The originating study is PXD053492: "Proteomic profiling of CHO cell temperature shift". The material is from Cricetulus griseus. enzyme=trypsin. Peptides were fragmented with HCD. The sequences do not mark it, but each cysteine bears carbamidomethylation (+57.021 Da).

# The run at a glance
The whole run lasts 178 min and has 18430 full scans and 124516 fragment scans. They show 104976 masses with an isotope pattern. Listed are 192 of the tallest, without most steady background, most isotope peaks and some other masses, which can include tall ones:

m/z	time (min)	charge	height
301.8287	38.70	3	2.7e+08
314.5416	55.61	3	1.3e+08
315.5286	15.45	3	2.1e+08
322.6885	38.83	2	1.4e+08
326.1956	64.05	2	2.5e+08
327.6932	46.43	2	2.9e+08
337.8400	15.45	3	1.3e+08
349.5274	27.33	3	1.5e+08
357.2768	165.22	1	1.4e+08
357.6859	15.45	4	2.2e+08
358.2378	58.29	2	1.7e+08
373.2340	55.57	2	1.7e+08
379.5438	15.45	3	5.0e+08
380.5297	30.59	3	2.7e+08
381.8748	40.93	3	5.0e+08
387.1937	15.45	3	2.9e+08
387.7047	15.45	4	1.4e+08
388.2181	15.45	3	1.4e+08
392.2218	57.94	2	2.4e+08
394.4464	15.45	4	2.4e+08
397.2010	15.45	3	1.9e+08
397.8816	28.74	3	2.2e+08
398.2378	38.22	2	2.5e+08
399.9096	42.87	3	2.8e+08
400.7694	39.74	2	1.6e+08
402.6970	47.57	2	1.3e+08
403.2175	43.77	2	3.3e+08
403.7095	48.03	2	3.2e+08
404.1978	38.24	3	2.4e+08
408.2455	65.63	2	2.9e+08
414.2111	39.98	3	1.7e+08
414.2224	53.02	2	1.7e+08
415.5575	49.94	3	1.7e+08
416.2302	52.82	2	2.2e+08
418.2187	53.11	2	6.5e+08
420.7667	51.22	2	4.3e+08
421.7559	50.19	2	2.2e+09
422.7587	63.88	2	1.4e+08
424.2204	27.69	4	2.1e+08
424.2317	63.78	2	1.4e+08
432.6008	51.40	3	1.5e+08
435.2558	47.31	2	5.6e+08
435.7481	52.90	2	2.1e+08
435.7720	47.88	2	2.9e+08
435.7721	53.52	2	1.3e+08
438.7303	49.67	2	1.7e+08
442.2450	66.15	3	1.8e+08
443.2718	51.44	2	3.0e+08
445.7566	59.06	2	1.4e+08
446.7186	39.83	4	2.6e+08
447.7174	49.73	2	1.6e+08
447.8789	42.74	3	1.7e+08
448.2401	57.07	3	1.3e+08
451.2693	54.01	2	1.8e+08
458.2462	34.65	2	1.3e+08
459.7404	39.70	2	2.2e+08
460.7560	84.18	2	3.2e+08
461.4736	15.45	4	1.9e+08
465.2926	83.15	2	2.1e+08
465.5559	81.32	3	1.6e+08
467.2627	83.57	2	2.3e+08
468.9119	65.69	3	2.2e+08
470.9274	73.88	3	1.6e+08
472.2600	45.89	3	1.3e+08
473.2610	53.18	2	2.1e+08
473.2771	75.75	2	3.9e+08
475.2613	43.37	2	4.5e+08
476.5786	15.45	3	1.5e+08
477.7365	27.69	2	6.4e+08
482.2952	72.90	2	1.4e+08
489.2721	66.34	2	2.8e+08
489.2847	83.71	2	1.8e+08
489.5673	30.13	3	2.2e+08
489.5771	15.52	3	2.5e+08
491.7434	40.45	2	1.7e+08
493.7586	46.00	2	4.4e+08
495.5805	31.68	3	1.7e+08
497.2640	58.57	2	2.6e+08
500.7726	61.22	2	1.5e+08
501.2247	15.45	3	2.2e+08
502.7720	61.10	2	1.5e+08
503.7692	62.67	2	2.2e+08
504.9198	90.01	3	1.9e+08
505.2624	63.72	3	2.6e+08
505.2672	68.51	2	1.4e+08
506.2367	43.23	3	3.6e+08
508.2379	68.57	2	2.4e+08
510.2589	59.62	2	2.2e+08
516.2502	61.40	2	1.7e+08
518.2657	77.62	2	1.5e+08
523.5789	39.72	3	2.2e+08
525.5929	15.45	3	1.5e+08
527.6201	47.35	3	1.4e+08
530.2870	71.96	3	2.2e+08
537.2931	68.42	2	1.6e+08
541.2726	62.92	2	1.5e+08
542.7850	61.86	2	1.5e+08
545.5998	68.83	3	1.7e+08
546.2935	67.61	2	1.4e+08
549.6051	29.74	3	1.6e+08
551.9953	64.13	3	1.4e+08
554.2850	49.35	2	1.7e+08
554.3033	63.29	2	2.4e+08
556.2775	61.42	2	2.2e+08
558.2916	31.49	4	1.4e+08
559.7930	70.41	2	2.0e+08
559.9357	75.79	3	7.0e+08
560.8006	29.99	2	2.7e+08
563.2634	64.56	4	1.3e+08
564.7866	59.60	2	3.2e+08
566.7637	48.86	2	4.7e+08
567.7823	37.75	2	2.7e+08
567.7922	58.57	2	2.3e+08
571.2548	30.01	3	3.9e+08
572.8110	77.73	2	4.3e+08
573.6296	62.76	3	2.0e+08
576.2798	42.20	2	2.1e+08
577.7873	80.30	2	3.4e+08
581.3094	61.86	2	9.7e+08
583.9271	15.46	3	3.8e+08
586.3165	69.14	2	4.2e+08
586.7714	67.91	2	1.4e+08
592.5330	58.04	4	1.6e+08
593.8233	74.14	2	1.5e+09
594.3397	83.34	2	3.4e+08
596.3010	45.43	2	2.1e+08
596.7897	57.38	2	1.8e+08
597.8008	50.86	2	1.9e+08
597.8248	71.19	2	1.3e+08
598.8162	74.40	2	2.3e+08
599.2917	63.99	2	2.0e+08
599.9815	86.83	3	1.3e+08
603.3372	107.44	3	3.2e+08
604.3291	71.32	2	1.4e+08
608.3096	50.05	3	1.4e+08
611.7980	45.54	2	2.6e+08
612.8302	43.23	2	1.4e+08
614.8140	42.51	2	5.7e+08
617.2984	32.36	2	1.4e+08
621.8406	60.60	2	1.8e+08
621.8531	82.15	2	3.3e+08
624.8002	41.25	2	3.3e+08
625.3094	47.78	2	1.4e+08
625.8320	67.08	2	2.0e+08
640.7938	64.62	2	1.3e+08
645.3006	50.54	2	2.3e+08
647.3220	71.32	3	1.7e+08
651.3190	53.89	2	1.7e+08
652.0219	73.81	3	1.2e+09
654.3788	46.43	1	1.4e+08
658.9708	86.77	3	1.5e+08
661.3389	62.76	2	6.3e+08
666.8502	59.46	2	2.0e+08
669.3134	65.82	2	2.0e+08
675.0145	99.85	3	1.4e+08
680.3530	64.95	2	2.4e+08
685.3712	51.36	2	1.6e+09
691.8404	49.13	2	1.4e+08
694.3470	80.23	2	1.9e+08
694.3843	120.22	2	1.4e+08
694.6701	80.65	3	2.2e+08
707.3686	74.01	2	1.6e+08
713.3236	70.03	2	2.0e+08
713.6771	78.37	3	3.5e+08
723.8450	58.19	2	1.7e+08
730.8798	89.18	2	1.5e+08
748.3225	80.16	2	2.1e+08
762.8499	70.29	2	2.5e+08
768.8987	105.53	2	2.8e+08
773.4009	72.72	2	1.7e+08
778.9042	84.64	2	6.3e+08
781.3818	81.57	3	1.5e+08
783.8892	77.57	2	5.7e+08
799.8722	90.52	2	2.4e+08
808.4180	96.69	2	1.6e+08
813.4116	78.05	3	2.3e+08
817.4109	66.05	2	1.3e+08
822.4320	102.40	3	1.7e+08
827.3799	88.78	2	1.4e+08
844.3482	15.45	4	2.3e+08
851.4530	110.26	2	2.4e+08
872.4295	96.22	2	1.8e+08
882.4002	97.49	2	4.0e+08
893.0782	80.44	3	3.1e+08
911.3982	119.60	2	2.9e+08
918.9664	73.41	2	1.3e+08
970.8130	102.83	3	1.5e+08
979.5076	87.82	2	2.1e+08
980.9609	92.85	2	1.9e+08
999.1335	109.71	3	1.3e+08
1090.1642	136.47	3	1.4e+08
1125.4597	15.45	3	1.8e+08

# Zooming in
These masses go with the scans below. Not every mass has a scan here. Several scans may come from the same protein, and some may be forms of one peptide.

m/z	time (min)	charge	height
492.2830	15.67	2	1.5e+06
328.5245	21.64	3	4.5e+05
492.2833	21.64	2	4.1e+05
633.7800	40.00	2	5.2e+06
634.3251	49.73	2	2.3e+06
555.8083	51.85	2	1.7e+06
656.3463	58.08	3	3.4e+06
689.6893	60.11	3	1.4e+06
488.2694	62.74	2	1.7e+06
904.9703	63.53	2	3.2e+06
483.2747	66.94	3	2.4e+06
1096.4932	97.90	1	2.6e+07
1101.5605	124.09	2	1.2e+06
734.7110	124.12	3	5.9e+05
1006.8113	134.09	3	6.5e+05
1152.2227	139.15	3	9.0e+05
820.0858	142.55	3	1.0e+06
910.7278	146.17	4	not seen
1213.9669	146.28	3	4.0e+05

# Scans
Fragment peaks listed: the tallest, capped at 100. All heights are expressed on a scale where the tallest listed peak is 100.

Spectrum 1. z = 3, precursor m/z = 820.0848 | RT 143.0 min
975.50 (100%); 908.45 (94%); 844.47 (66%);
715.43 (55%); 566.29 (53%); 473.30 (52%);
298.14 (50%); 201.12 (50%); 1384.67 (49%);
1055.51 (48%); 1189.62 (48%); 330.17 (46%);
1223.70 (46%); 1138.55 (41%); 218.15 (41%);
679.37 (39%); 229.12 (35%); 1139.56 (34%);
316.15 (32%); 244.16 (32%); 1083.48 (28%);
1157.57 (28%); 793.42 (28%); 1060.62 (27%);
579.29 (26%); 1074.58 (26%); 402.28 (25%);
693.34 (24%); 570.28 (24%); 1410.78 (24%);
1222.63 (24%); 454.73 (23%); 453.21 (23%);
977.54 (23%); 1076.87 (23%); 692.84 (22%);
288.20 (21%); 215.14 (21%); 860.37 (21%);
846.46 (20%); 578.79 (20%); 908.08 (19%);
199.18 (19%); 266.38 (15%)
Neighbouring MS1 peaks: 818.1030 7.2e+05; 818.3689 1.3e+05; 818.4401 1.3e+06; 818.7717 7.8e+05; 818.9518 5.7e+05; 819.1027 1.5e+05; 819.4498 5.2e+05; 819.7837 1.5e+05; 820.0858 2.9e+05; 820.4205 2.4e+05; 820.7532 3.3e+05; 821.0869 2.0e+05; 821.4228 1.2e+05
Call: THVDILNDFTLDVMEELAALAK
Match probability: 99%
Peak identities: y2-NH3 at 201.12 | internal TL at 215.14 | y2 at 218.15 | internal DI at 229.12 | internal TLD at 330.17 | y4 at 402.28 | b4 at 453.21 | b8++ at 454.73 | y5 at 473.30 | b5 at 566.29 | b10-NH3++ at 570.28 | b10++ at 578.79 | b10++ iso1 at 579.29 | b6 at 679.37 | b12++ at 692.84 | b12++ iso1 at 693.34 | y7 at 715.43 | b7 at 793.42 | y8 at 844.47 | b8 at 908.45 | y9 at 975.50 | b9 at 1055.51 | y10 at 1074.58 | b10-H2O at 1138.55 | y11 at 1189.62 | b12 at 1384.67

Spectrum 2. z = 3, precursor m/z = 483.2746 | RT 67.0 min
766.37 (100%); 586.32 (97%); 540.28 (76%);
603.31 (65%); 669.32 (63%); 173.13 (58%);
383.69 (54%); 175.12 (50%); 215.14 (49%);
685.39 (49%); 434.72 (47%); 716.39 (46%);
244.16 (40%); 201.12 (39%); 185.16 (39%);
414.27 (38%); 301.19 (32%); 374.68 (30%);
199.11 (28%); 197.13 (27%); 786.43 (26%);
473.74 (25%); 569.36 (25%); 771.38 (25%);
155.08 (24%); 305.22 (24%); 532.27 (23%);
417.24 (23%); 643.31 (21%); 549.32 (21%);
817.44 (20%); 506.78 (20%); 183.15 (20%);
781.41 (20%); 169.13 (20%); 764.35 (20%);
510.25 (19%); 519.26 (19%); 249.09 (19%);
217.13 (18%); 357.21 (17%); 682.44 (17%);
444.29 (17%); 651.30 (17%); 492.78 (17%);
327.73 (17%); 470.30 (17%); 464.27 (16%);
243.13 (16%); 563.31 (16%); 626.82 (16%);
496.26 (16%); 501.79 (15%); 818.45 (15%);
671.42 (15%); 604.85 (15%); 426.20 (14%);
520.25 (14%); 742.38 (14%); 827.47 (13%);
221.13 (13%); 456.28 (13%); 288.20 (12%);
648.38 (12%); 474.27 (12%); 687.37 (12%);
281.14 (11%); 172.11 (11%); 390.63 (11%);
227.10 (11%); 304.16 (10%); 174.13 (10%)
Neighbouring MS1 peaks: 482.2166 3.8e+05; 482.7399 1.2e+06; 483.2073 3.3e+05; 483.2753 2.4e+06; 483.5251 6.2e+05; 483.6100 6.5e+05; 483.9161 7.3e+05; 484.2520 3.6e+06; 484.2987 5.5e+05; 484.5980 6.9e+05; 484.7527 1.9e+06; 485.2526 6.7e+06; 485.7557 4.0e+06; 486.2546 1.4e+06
Call: VIKDLLPETTYR
Match probability: 99%
Peak identities: y1 at 175.12 | a2 at 185.16 | internal IKD at 357.21 | y6-H2O++ at 374.68 | y6++ at 383.69 | b4 at 456.28 | internal IKDL at 470.30 | y4 at 540.28 | b5 at 569.36 | y5-H2O at 651.30 | y5 at 669.32 | b6 at 682.44 | y6 at 766.37

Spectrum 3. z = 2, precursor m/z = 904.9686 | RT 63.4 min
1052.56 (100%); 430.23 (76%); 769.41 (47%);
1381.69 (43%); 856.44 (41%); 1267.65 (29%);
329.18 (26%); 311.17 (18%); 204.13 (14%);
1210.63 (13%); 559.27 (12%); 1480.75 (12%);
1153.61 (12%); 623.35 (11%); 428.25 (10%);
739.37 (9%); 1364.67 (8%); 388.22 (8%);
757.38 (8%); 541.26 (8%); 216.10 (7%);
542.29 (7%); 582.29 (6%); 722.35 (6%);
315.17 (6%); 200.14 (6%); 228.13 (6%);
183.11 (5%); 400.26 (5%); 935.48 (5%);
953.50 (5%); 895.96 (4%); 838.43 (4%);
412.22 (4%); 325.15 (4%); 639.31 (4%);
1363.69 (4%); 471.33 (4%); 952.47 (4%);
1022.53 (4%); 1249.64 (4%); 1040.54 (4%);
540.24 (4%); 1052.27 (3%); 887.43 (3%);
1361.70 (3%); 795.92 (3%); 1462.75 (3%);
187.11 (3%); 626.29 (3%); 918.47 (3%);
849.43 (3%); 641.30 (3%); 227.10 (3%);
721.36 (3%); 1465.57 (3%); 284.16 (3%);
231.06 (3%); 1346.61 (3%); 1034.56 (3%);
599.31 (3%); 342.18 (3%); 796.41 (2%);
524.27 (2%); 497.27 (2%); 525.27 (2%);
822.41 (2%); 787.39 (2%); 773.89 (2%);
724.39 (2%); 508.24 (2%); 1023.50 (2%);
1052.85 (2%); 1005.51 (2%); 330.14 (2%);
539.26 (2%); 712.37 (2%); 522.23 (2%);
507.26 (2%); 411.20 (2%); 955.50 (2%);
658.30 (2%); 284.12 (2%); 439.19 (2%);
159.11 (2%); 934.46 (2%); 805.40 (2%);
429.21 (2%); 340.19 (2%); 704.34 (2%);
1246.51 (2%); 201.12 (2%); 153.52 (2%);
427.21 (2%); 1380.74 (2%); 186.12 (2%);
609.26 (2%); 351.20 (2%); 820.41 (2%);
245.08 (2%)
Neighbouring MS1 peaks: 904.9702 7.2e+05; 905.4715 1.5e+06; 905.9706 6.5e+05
Call: LSQVNGGTPVSPIEPEGK
Match probability: 99%
Peak identities: b2-H2O at 183.11 | y2-H2O at 186.12 | y2-NH3 at 187.11 | internal QV-CO at 200.14 | b2 at 201.12 | y2 at 204.13 | internal SQ at 216.10 | internal EP at 227.10 | internal QV at 228.13 | internal PEG at 284.12 | internal PVS at 284.16 | b3-H2O at 311.17 | y3-H2O at 315.17 | b3 at 329.18 | internal NGGT at 330.14 | internal PIE at 340.19 | internal QVN at 342.18 | a4 at 400.26 | y4-H2O at 412.22 | b4 at 428.25 | internal SQVN at 429.21 | y4 at 430.23 | b5-NH3 at 525.27 | y5-H2O at 541.26 | b5 at 542.29 | y5 at 559.27 | b6-NH3 at 582.29 | b6 at 599.31 | b7-NH3 at 639.31 | b8-H2O at 739.37 | b8 at 757.38 | y7 at 769.41 | y16-NH3++ at 796.41 | y8-H2O at 838.43 | y8 at 856.44 | precursor-H2O++ at 895.96 | b10-H2O at 935.48 | b10 at 953.50 | y9 at 955.50 | b11-H2O at 1022.53 | b11-NH3 at 1023.50 | y10-H2O at 1034.56 | b11 at 1040.54 | y10 at 1052.56 | y11 at 1153.61 | y12 at 1210.63 | y13-H2O at 1249.64 | y13 at 1267.65 | b14-H2O at 1361.70 | y14-H2O at 1363.69 | y14-NH3 at 1364.67 | y14 at 1381.69 | y15-H2O at 1462.75 | y15 at 1480.75

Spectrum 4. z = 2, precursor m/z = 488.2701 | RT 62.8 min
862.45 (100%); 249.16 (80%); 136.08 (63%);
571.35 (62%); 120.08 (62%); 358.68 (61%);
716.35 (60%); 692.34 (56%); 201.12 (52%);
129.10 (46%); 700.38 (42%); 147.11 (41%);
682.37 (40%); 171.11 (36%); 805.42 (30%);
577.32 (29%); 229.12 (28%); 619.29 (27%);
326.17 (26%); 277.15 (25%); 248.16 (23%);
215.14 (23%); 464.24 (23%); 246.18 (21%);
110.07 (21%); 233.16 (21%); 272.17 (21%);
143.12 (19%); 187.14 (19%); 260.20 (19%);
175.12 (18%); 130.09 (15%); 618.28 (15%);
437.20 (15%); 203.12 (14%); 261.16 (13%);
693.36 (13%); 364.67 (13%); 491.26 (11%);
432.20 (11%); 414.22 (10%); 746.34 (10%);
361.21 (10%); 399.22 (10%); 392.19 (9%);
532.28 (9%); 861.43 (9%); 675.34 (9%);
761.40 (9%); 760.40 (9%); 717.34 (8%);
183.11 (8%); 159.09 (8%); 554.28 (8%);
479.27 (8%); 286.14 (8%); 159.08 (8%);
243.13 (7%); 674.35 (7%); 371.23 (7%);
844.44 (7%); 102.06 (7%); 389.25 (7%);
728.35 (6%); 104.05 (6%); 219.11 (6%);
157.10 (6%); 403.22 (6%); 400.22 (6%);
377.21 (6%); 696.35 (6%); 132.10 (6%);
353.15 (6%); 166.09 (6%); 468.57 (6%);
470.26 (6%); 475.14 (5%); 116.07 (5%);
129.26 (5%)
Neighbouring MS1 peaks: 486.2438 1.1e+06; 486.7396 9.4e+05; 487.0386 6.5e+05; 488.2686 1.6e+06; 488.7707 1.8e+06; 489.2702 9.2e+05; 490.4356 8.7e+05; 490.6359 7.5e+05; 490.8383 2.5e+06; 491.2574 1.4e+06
Call: LGLDISETK
Match probability: 99%
Peak identities: Imm-E at 102.06 | y1-H2O at 129.10 | y1-NH3 at 130.09 | a2 at 143.12 | y1 at 147.11 | b2 at 171.11 | y2 at 248.16 | internal GLD at 286.14 | y3 at 377.21 | b4 at 399.22 | y7++ at 403.22 | y4 at 464.24 | precursor-H2O++ at 479.27 | y5 at 577.32 | y6 at 692.34 | y7 at 805.42 | y8-H2O at 844.44 | y8 at 862.45

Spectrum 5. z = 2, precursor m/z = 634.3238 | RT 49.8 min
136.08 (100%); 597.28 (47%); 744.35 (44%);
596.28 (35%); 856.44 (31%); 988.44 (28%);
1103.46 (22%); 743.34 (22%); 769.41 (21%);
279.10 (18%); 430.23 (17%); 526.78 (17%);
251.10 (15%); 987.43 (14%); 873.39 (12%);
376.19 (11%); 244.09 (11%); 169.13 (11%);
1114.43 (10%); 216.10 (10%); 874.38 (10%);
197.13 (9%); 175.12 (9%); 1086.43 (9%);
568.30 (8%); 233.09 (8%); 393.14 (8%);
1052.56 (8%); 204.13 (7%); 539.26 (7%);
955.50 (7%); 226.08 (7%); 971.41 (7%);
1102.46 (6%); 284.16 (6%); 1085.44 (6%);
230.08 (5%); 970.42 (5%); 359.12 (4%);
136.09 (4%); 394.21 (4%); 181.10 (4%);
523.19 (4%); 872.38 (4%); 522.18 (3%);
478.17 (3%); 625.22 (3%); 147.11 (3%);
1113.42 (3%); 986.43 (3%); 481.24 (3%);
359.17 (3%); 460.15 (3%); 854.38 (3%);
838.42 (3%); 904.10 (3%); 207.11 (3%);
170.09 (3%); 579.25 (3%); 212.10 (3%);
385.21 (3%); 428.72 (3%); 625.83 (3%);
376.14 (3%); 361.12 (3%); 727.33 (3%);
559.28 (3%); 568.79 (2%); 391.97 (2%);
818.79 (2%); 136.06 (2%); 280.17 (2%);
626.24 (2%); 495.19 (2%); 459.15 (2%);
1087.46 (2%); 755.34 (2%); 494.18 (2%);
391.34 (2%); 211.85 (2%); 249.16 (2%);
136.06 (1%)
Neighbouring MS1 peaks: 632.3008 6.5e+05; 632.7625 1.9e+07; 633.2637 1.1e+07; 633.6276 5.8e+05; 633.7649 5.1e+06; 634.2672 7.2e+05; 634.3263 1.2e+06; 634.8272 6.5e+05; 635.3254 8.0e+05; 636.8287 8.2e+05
Compared with scan 3, this peptide measures about 541.29 Da lighter. The peaks in common include that scan's y2, y4, y7, y8, y9 and y10. Shifted by that mass: scan 3's b8 to 216.10 (b3 here).
Call: GGTPVSPIEPEGK
Match probability: 99%
Peak identities: y1 at 147.11 | y2 at 204.13 | b3 at 216.10 | internal PVS at 284.16 | y7++ at 385.21 | b5-H2O at 394.21 | y8++ at 428.72 | y4 at 430.23 | b6-H2O at 481.24 | y10++ at 526.78 | y11-H2O++ at 568.30 | y11-NH3++ at 568.79 | y7 at 769.41 | b9 at 838.42 | y8 at 856.44 | y9 at 955.50 | y10 at 1052.56

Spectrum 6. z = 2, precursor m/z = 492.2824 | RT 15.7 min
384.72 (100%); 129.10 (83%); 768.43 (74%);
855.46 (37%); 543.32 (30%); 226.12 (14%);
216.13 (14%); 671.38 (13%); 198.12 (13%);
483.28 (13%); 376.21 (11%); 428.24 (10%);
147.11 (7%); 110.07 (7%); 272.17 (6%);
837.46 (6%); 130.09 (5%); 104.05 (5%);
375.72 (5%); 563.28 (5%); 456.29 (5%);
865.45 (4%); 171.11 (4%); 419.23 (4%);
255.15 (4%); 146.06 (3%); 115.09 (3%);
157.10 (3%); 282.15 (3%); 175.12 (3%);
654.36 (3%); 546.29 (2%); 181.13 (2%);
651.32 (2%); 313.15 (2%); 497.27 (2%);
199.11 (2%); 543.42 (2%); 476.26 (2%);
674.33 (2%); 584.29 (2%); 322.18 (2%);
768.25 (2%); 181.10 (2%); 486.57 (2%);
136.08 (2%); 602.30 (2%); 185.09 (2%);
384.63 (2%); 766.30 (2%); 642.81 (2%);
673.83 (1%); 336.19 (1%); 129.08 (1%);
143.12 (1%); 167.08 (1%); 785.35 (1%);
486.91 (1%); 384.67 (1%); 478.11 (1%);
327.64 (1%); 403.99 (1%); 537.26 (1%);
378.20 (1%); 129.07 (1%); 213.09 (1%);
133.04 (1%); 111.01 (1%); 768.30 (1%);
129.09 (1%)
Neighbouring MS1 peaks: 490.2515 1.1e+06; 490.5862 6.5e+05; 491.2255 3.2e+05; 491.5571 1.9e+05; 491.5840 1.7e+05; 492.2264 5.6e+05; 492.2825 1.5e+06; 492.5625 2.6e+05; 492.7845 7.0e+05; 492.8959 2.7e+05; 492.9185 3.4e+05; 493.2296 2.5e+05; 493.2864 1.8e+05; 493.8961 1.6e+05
Call: KSPQSALPR
Match probability: 99%
Peak identities: internal SP-CO at 157.10 | internal SP-H2O at 167.08 | y1 at 175.12 | internal SP at 185.09 | b2-H2O at 198.12 | b2-NH3 at 199.11 | b2 at 216.13 | internal PQ at 226.12 | y2-NH3 at 255.15 | y2 at 272.17 | internal SPQ at 313.15 | y6++ at 336.19 | y7-H2O++ at 375.72 | y7-NH3++ at 376.21 | y7++ at 384.72 | y8-H2O++ at 419.23 | y8++ at 428.24 | y4 at 456.29 | precursor-H2O++ at 483.28 | internal PQSAL at 497.27 | y5 at 543.32 | y6-NH3 at 654.36 | y6 at 671.38 | y7 at 768.43 | y8-H2O at 837.46 | y8 at 855.46

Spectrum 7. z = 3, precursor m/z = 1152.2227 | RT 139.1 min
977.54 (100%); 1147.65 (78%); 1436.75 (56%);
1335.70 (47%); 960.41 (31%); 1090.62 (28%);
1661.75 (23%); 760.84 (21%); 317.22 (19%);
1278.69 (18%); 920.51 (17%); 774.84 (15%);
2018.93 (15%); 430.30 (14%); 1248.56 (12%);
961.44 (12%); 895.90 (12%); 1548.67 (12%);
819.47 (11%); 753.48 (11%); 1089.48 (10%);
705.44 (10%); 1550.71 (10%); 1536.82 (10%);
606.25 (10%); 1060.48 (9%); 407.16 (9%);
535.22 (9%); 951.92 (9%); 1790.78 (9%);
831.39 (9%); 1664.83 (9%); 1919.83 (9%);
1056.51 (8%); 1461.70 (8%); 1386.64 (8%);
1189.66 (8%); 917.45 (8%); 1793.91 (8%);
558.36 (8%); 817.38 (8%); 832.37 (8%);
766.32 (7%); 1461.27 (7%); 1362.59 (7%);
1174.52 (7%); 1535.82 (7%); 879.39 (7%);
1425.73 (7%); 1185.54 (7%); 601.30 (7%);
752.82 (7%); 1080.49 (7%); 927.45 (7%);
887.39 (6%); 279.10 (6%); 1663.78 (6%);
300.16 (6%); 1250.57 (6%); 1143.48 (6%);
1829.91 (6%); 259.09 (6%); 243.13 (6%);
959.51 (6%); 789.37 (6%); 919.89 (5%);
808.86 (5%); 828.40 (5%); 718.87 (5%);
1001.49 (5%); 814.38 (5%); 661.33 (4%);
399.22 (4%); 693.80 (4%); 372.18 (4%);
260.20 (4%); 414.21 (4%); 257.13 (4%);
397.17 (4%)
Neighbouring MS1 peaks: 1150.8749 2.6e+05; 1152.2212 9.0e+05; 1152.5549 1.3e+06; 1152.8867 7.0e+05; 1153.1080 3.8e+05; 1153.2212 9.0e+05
Call: YDQQAEEDLRNWIEEVTGMGIGTNFQLGLK
Match probability: 99%
Peak identities: internal IE at 243.13 | internal QQ at 257.13 | internal EE at 259.09 | y2 at 260.20 | b2 at 279.10 | y3 at 317.22 | internal IEE at 372.18 | b3 at 407.16 | internal NWI at 414.21 | y4 at 430.30 | b4 at 535.22 | y5 at 558.36 | b5 at 606.25 | y6 at 705.44 | y14++ at 718.87 | b12-NH3++ at 766.32 | b12++ at 774.84 | y7 at 819.47 | b13++ at 831.39 | b14-NH3++ at 887.39 | b14++ at 895.90 | y8 at 920.51 | b15-NH3++ at 951.92 | y9-H2O at 959.51 | b15++ at 960.41 | y9 at 977.54 | b17++ at 1060.48 | b18-NH3++ at 1080.49 | y10 at 1090.62 | y11 at 1147.65 | b20-NH3++ at 1174.52 | b10 at 1248.56 | y12 at 1278.69 | y13 at 1335.70 | b11 at 1362.59 | y14 at 1436.75 | y15 at 1535.82 | y15 iso1 at 1536.82 | b12 at 1548.67 | b13 at 1661.75 | b14 at 1790.78 | y17 at 1793.91 | b15 at 1919.83 | b16 at 2018.93

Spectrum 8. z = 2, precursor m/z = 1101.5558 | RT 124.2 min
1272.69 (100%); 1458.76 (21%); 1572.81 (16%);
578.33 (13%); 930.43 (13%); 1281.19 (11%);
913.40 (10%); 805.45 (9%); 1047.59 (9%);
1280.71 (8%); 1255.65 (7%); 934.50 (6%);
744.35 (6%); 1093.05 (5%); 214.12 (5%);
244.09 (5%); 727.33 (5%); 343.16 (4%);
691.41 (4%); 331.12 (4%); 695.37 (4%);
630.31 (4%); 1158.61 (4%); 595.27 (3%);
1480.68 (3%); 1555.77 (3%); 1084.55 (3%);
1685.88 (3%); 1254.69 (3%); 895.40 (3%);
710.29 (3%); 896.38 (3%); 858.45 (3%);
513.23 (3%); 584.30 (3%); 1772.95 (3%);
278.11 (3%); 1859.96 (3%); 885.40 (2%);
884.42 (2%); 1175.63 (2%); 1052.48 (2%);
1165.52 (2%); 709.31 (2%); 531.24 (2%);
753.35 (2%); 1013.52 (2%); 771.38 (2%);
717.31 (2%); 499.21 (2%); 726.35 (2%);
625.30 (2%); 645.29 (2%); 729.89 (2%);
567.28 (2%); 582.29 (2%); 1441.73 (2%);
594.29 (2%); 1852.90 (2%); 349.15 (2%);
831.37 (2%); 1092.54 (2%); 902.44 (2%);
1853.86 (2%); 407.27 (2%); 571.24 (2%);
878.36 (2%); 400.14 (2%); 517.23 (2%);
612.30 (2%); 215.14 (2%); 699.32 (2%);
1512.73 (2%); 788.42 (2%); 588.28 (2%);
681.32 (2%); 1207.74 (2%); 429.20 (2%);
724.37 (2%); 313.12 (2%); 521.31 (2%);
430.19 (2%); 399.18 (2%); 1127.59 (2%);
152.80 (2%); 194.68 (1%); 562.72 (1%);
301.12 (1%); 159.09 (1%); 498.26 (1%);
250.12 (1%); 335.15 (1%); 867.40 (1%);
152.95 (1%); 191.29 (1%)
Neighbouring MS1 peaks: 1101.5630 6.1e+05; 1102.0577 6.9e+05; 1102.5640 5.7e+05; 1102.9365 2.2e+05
Call: VNESSLNWPQLENIGNFIK
Match probability: 99%
Peak identities: Imm-W at 159.09 | b2 at 214.12 | internal NE at 244.09 | internal NES at 331.12 | b3 at 343.16 | y3 at 407.27 | b4 at 430.19 | b5-H2O at 499.21 | b5 at 517.23 | y4 at 521.31 | y5 at 578.33 | internal PQLEN at 582.29 | b6-H2O at 612.30 | b6 at 630.31 | y6 at 691.41 | internal PQLENI at 695.37 | b7-H2O at 726.35 | b7-NH3 at 727.33 | y12++ at 729.89 | b7 at 744.35 | y7-NH3 at 788.42 | y7 at 805.45 | b8-NH3 at 913.40 | b8 at 930.43 | y8 at 934.50 | y9 at 1047.59 | precursor-H2O++ at 1092.54 | precursor-NH3++ at 1093.05 | y10-NH3 at 1158.61 | y10 at 1175.63 | y11-H2O at 1254.69 | y11-NH3 at 1255.65 | y11 at 1272.69 | y12-NH3 at 1441.73 | y12 at 1458.76 | y13-NH3 at 1555.77 | y13 at 1572.81 | y14 at 1685.88 | y15 at 1772.95 | y16 at 1859.96

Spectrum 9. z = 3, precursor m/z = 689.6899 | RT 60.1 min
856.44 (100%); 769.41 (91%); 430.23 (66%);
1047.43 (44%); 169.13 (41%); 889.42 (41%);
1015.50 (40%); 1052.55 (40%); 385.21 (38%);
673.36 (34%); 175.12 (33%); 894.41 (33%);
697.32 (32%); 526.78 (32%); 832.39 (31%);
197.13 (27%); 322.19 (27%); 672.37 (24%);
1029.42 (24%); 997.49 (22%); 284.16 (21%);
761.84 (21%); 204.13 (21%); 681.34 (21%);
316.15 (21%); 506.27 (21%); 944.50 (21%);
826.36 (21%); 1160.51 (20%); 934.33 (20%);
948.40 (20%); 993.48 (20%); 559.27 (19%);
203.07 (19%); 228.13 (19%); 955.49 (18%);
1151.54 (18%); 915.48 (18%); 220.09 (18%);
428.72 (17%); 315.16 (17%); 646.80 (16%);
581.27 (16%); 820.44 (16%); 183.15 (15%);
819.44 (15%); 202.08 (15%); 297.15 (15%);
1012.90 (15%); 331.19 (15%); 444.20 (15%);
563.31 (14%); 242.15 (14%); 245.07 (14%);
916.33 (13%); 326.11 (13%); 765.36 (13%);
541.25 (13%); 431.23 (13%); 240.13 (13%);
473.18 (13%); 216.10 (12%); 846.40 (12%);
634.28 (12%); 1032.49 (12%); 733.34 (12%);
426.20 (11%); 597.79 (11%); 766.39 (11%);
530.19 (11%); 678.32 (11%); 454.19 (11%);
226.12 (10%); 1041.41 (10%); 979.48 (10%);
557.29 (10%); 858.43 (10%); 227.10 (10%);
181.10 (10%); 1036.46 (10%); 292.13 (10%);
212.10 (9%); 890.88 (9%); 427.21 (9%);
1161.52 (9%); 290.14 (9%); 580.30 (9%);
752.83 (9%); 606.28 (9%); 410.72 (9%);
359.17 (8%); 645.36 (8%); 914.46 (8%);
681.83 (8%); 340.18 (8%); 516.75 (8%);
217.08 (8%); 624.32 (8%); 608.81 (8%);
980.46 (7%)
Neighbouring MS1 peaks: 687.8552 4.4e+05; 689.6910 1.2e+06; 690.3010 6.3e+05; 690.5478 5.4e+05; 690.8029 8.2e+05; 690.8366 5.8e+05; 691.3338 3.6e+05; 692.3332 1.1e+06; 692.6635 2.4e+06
Against scan 3, this peptide measures about 258.13 Da heavier. Recurring here: that scan's y2, y4, y5, y7, y8 and y10. Shifted by that mass: scan 3's b8 to 1015.50 (b10 here).
Call: EKLSQVN(+0.98)GGTPVSPIEPEGK
Match probability: 80%
Also possible: EKLSQ(+0.98)VNGGTPVSPIEPEGK, 5%
Peak identities, assuming the first: y2 at 204.13 | internal GGT at 216.10 | b2-H2O at 240.13 | internal PVS at 284.16 | y3-H2O at 315.16 | y3-NH3 at 316.15 | internal PIE at 340.18 | y7++ at 385.21 | y8++ at 428.72 | y4 at 430.23 | y10++ at 526.78 | y5 at 559.27 | y7 at 769.41 | y8 at 856.44 | b9 at 914.46 | b10-H2O at 997.49 | b10 at 1015.50 | y10 at 1052.55

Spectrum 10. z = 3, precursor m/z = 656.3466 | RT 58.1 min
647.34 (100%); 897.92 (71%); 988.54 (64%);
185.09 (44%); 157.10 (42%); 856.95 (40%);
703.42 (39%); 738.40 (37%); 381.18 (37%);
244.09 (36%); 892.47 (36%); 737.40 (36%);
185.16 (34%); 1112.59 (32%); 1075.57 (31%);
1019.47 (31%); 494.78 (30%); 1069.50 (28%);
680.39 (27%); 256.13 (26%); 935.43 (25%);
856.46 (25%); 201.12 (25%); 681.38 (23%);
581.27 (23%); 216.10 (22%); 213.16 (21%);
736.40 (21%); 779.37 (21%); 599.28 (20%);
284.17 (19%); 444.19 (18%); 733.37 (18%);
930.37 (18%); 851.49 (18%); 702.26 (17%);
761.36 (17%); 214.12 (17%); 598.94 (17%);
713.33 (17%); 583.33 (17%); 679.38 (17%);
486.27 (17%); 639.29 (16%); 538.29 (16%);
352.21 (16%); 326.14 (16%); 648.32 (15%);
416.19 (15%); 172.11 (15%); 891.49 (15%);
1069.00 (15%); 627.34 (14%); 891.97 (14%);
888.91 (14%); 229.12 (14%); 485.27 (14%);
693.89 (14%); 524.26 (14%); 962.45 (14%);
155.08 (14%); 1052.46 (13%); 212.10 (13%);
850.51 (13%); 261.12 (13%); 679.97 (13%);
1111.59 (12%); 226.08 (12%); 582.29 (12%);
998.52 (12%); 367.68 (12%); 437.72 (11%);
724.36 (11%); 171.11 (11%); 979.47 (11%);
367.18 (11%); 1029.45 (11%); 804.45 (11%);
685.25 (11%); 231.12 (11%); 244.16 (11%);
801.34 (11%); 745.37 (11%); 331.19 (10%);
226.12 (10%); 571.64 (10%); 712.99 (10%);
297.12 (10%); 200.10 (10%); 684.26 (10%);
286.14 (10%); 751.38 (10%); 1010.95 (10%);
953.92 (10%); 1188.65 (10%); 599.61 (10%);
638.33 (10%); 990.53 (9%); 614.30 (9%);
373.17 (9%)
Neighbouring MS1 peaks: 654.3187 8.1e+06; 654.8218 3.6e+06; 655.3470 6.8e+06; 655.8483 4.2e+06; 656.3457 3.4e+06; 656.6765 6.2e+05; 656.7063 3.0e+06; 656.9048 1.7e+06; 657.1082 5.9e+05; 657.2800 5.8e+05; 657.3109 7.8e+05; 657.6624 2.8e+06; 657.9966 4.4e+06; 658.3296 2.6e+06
Call: SPAPNNPTLSPSTPFKSPK
Match probability: 99%
Peak identities: a2 at 157.10 | b2 at 185.09 | y2 at 244.16 | b3 at 256.13 | internal PST at 286.14 | internal PNN at 326.14 | y3 at 331.19 | y6++ at 352.21 | internal SPST at 373.17 | y9++ at 494.78 | y10++ at 538.29 | b6 at 581.27 | y18+++ at 627.34 | y13++ at 693.89 | y6 at 703.42 | b8-H2O at 761.36 | b8 at 779.37 | y7 at 804.45 | y16++ at 856.46 | y16++ iso1 at 856.95 | y8 at 891.49 | y17++ at 891.97 | b10-NH3 at 962.45 | b10 at 979.47 | y9 at 988.54 | y10 at 1075.57 | y11 at 1188.65
Likely co-fragmented peptide: NETGGGEGVEVLVNEPYEKDDGEKGQYTHK/5 at m/z 656.50, with b2 at 244.09 | y2 at 284.17 | b8 at 702.26 | b9 at 801.34 | b10 at 930.37 | b11 at 1029.45

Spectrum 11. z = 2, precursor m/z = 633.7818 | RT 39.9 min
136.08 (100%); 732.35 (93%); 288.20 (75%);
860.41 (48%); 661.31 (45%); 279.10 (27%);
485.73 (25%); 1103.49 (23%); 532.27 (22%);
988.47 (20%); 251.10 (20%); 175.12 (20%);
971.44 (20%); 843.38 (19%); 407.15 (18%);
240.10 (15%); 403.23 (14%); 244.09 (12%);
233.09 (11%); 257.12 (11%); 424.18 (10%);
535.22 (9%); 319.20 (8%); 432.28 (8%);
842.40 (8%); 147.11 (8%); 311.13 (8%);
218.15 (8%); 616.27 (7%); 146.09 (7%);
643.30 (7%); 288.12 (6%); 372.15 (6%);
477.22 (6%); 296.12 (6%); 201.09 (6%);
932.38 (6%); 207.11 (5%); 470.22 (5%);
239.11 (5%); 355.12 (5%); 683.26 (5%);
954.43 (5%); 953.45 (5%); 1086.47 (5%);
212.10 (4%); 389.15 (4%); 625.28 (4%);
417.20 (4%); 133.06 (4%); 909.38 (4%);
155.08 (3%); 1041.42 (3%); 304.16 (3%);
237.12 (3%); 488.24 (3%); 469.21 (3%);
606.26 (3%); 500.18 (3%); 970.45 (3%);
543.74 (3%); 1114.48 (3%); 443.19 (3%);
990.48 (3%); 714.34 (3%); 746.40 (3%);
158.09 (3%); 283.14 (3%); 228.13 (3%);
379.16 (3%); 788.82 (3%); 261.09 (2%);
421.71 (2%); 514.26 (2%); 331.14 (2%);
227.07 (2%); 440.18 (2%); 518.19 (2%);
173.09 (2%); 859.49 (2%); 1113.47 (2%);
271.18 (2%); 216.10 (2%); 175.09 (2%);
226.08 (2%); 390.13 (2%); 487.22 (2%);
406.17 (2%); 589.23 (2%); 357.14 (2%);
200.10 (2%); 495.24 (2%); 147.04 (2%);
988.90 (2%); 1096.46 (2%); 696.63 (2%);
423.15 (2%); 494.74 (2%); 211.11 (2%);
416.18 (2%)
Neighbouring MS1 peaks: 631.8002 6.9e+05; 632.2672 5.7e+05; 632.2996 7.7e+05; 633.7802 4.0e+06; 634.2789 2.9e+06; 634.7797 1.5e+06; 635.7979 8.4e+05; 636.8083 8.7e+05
Compared with scan 7, the neutral mass is about 2188.10 Da lighter. Recurring here: that scan's b2, b3, b4 and b5.
Call: YDQQAEEDLR
Match probability: 99%
Peak identities: Imm-Y at 136.08 | y1-NH3 at 158.09 | internal AE-CO at 173.09 | y1 at 175.12 | internal QA at 200.10 | internal AE at 201.09 | internal DQ-CO at 216.10 | internal DQ at 244.09 | a2 at 251.10 | internal QQ at 257.12 | b2-H2O at 261.09 | y2-NH3 at 271.18 | b2 at 279.10 | y2 at 288.20 | internal DQQ at 372.15 | a3 at 379.16 | b3-H2O at 389.15 | b3-NH3 at 390.13 | y3 at 403.23 | b3 at 407.15 | y7-H2O++ at 421.71 | internal DQQA at 443.19 | y8-H2O++ at 485.73 | y8++ at 494.74 | y8++ iso1 at 495.24 | y4-H2O at 514.26 | b4-NH3 at 518.19 | y4 at 532.27 | b4 at 535.22 | y9-NH3++ at 543.74 | b5 at 606.26 | y5-H2O at 643.30 | y5 at 661.31 | y6-H2O at 714.34 | y6 at 732.35 | y7-H2O at 842.40 | y7-NH3 at 843.38 | y7 at 860.41 | y8-H2O at 970.45 | y8-NH3 at 971.44 | y8 at 988.47 | y9-NH3 at 1086.47 | y9 at 1103.49

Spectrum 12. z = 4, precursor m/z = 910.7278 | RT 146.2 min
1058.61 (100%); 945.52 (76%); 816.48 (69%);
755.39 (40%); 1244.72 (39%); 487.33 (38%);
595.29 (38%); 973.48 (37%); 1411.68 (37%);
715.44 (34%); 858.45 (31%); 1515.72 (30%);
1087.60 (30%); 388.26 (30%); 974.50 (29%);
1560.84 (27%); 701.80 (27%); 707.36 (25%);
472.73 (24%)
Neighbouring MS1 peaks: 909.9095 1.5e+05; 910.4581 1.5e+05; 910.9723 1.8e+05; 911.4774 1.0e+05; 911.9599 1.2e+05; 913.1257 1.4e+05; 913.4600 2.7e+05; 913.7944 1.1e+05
Call: LVEGEINPGQTCLIIEDVVTSGASVLETVEVLQK
Match probability: 90%
Peak identities: y3 at 388.26 | y4 at 487.33 | y6 at 715.44 | b7 at 755.39 | y7 at 816.48 | y8 at 945.52 | y9 at 1058.61 | y11 at 1244.72 | b13 at 1411.68 | y15 at 1560.84

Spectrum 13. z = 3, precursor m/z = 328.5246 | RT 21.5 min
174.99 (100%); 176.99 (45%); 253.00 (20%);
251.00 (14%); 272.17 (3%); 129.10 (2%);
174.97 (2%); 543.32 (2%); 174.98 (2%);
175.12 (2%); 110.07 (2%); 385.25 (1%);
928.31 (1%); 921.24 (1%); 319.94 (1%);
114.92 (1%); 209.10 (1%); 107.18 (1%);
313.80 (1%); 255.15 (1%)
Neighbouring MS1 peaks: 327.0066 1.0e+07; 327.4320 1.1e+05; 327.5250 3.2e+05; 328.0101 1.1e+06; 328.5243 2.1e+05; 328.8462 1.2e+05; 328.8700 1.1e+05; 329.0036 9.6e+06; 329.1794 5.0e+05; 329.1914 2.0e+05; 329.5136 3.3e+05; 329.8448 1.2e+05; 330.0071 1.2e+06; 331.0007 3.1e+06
Same neutral mass as scan 6, at another charge, but 6 min later. Shared peaks include that scan's y1, y2 and y5.
Call: KSPQSALPR
Match probability: 90%
Peak identities: y1 at 175.12 | y2-NH3 at 255.15 | y2 at 272.17 | y3 at 385.25 | y5 at 543.32

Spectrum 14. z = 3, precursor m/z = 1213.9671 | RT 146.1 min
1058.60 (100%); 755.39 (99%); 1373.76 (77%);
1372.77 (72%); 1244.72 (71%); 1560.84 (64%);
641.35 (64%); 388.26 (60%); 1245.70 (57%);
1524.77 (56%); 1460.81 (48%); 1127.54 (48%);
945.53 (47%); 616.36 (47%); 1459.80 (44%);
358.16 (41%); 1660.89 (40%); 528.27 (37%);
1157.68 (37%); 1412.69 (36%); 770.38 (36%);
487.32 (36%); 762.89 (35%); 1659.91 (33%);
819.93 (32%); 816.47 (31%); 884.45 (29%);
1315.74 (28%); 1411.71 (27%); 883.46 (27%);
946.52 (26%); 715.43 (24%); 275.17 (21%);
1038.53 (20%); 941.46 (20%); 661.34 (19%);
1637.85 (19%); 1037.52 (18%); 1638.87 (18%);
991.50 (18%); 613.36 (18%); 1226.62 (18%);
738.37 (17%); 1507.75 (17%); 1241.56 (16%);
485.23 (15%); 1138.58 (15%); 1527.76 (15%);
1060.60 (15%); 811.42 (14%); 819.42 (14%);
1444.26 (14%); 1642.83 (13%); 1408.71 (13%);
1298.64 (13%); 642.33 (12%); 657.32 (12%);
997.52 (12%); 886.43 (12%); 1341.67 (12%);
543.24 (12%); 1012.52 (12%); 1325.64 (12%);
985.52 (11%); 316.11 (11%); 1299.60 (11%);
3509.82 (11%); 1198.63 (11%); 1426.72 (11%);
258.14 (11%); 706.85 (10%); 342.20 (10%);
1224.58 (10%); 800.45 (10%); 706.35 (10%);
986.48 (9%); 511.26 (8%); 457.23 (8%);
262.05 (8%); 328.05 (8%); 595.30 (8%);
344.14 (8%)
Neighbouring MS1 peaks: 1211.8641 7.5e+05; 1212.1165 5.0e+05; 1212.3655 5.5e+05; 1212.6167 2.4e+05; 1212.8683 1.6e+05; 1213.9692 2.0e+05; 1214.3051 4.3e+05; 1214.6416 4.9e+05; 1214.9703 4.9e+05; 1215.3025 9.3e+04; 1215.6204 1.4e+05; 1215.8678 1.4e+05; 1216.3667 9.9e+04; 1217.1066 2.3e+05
The same neutral mass as scan 12, at another charge and at about the same time. Shared peaks include that scan's y3, y4, y6, y7, y8, y9, y11 and y15.
Call: LVEGEINPGQTCLIIEDVVTSGASVLETVEVLQK
Match probability: 99%
Peak identities: y2-NH3 at 258.14 | y2 at 275.17 | internal EGE at 316.11 | b3 at 342.20 | internal IED at 358.16 | y3 at 388.26 | internal IEDV at 457.23 | y4 at 487.32 | b5 at 528.27 | a6 at 613.36 | y5 at 616.36 | b6 at 641.35 | y6 at 715.43 | b7-NH3 at 738.37 | b7 at 755.39 | y7 at 816.47 | y8 at 945.53 | b10 at 1037.52 | b10 iso1 at 1038.53 | y9 at 1058.60 | b11 at 1138.58 | y10 at 1157.68 | y11 at 1244.72 | y12 at 1315.74 | y13 at 1372.77 | y13 iso1 at 1373.76 | b13 at 1411.71 | y14 at 1459.80 | y14 iso1 at 1460.81 | b14-NH3 at 1507.75 | b14 at 1524.77 | y15 at 1560.84 | b15 at 1637.85 | y16 at 1659.91 | y33-NH3 at 3509.82

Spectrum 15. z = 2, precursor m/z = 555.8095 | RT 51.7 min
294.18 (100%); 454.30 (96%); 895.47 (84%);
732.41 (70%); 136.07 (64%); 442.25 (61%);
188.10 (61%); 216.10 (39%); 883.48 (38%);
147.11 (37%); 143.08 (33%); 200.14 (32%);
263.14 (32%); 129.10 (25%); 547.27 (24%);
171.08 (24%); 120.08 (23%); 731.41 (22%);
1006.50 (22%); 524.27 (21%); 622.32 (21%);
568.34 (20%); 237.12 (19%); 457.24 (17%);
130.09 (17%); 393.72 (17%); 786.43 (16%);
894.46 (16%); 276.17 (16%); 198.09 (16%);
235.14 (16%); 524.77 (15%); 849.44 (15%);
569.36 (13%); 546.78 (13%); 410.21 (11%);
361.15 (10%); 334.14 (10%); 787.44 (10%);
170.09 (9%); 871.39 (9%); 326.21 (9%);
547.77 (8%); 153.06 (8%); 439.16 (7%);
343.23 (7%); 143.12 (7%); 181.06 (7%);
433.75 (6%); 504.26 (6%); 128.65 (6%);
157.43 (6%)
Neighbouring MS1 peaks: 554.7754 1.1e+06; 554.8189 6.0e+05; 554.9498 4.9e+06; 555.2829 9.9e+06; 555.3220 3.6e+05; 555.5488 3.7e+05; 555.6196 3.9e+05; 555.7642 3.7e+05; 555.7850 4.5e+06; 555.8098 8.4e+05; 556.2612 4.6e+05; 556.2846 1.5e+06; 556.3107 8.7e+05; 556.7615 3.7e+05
Call: no confident match

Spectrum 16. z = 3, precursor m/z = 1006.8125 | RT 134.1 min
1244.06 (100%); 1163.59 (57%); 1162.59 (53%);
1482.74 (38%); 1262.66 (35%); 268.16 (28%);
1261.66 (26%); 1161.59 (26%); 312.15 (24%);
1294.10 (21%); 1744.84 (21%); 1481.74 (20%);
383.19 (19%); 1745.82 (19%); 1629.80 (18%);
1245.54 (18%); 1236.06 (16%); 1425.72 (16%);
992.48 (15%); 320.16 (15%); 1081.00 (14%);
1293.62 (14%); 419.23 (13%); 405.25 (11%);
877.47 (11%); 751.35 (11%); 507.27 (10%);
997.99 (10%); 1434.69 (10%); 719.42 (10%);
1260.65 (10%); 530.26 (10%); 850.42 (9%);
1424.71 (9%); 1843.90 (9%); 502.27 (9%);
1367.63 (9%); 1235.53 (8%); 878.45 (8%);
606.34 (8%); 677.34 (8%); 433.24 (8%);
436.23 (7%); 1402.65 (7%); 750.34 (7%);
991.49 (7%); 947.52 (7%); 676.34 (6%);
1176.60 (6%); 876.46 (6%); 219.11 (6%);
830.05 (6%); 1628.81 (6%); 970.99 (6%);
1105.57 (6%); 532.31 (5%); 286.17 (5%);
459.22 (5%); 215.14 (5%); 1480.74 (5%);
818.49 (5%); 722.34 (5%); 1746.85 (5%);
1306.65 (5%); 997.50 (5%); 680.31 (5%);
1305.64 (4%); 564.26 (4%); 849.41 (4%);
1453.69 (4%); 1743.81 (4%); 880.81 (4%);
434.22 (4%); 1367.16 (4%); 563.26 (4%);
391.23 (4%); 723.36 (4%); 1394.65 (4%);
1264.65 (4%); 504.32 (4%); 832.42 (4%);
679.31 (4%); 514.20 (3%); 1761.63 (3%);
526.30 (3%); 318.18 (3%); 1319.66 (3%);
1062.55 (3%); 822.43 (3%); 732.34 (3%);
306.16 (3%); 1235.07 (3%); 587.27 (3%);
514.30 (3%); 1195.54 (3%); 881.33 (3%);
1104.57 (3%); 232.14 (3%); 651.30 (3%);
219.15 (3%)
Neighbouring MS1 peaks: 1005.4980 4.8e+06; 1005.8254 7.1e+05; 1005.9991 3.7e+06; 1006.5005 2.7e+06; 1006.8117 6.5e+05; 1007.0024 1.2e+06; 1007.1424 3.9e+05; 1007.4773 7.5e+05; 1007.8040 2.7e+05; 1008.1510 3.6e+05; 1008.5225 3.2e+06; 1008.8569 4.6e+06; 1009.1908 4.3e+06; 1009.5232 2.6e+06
Call: ITAFVPNDGCLNFIEENDEVLVAGFGR and a sodium ion in place of a proton (+21.982 Da), position not fixed by the fragments
Match probability: 90%
Peak identities: b2 at 215.14 | y2 at 232.14 | b3-H2O at 268.16 | b3 at 286.17 | internal AFV at 318.18 | internal TAF at 320.16 | a4 at 405.25 | internal TAFV at 419.23 | b4 at 433.24 | y4 at 436.23 | a5 at 504.32 | y5 at 507.27 | b5-H2O at 514.30 | b5 at 532.31 | y6 at 606.34 | y7 at 719.42 | y8 at 818.49 | y9 at 947.52 | y10 at 1062.55 | y19++ at 1081.00 | y11 at 1176.60 | y21++ at 1195.54 | y22-H2O++ at 1235.07 | y22-NH3++ at 1235.53 | y22++ at 1244.06 | y23++ at 1293.62 | y12 at 1305.64 | y12 iso1 at 1306.65 | y25++ at 1402.65

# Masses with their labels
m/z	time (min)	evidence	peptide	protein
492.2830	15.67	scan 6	KSPQSALPR	Mybbp1a
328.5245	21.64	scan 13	KSPQSALPR	Mybbp1a
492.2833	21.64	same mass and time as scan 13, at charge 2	KSPQSALPR	Mybbp1a
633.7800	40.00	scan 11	YDQQAEEDLR	Cnn3
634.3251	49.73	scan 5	GGTPVSPIEPEGK	Mybbp1a
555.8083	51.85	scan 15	not assigned	-
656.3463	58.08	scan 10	SPAPNNPTLSPSTPFKSPK	Mybbp1a
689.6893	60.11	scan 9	EKLSQVN(+0.98)GGTPVSPIEPEGK (site uncertain)	Mybbp1a
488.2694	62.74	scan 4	LGLDISETK	Farsb
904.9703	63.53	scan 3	LSQVNGGTPVSPIEPEGK	Mybbp1a
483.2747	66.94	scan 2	VIKDLLPETTYR	Fndc3b
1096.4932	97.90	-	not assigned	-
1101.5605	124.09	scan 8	VNESSLNWPQLENIGNFIK	Cnn3
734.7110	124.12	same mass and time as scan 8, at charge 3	VNESSLNWPQLENIGNFIK	Cnn3
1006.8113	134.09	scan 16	ITAFVPNDGCLNFIEENDEVLVAGFGR with a sodium ion in place of a proton (+21.982 Da); the site is not settled	Rps23
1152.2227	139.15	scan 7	YDQQAEEDLRNWIEEVTGMGIGTNFQLGLK	Cnn3
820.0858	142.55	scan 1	THVDILNDFTLDVMEELAALAK	Umps
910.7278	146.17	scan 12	LVEGEINPGQTCLIIEDVVTSGASVLETVEVLQK	Umps
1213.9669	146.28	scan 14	LVEGEINPGQTCLIIEDVVTSGASVLETVEVLQK	Umps

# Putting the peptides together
- Scans 1, 12 and 14: 2 peptides of Uridine 5'-monophosphate synthase (Umps, G3GSP0). These scans cover residues 108-141 and 282-303 of its 480 residues.
- Scans 3, 5, 6, 9, 10 and 13: 5 peptides of Myb-binding protein 1A isoform X3 (Mybbp1a, A0A9J7GDD4). These scans cover residues 1249-1267, 1273-1292 and 1307-1315 of its 1347 residues.
- Scans 7, 8 and 11: 3 peptides of Calponin (Cnn3, A0A3L7IED2). These scans cover residues 24-53 and 73-91 of its 330 residues.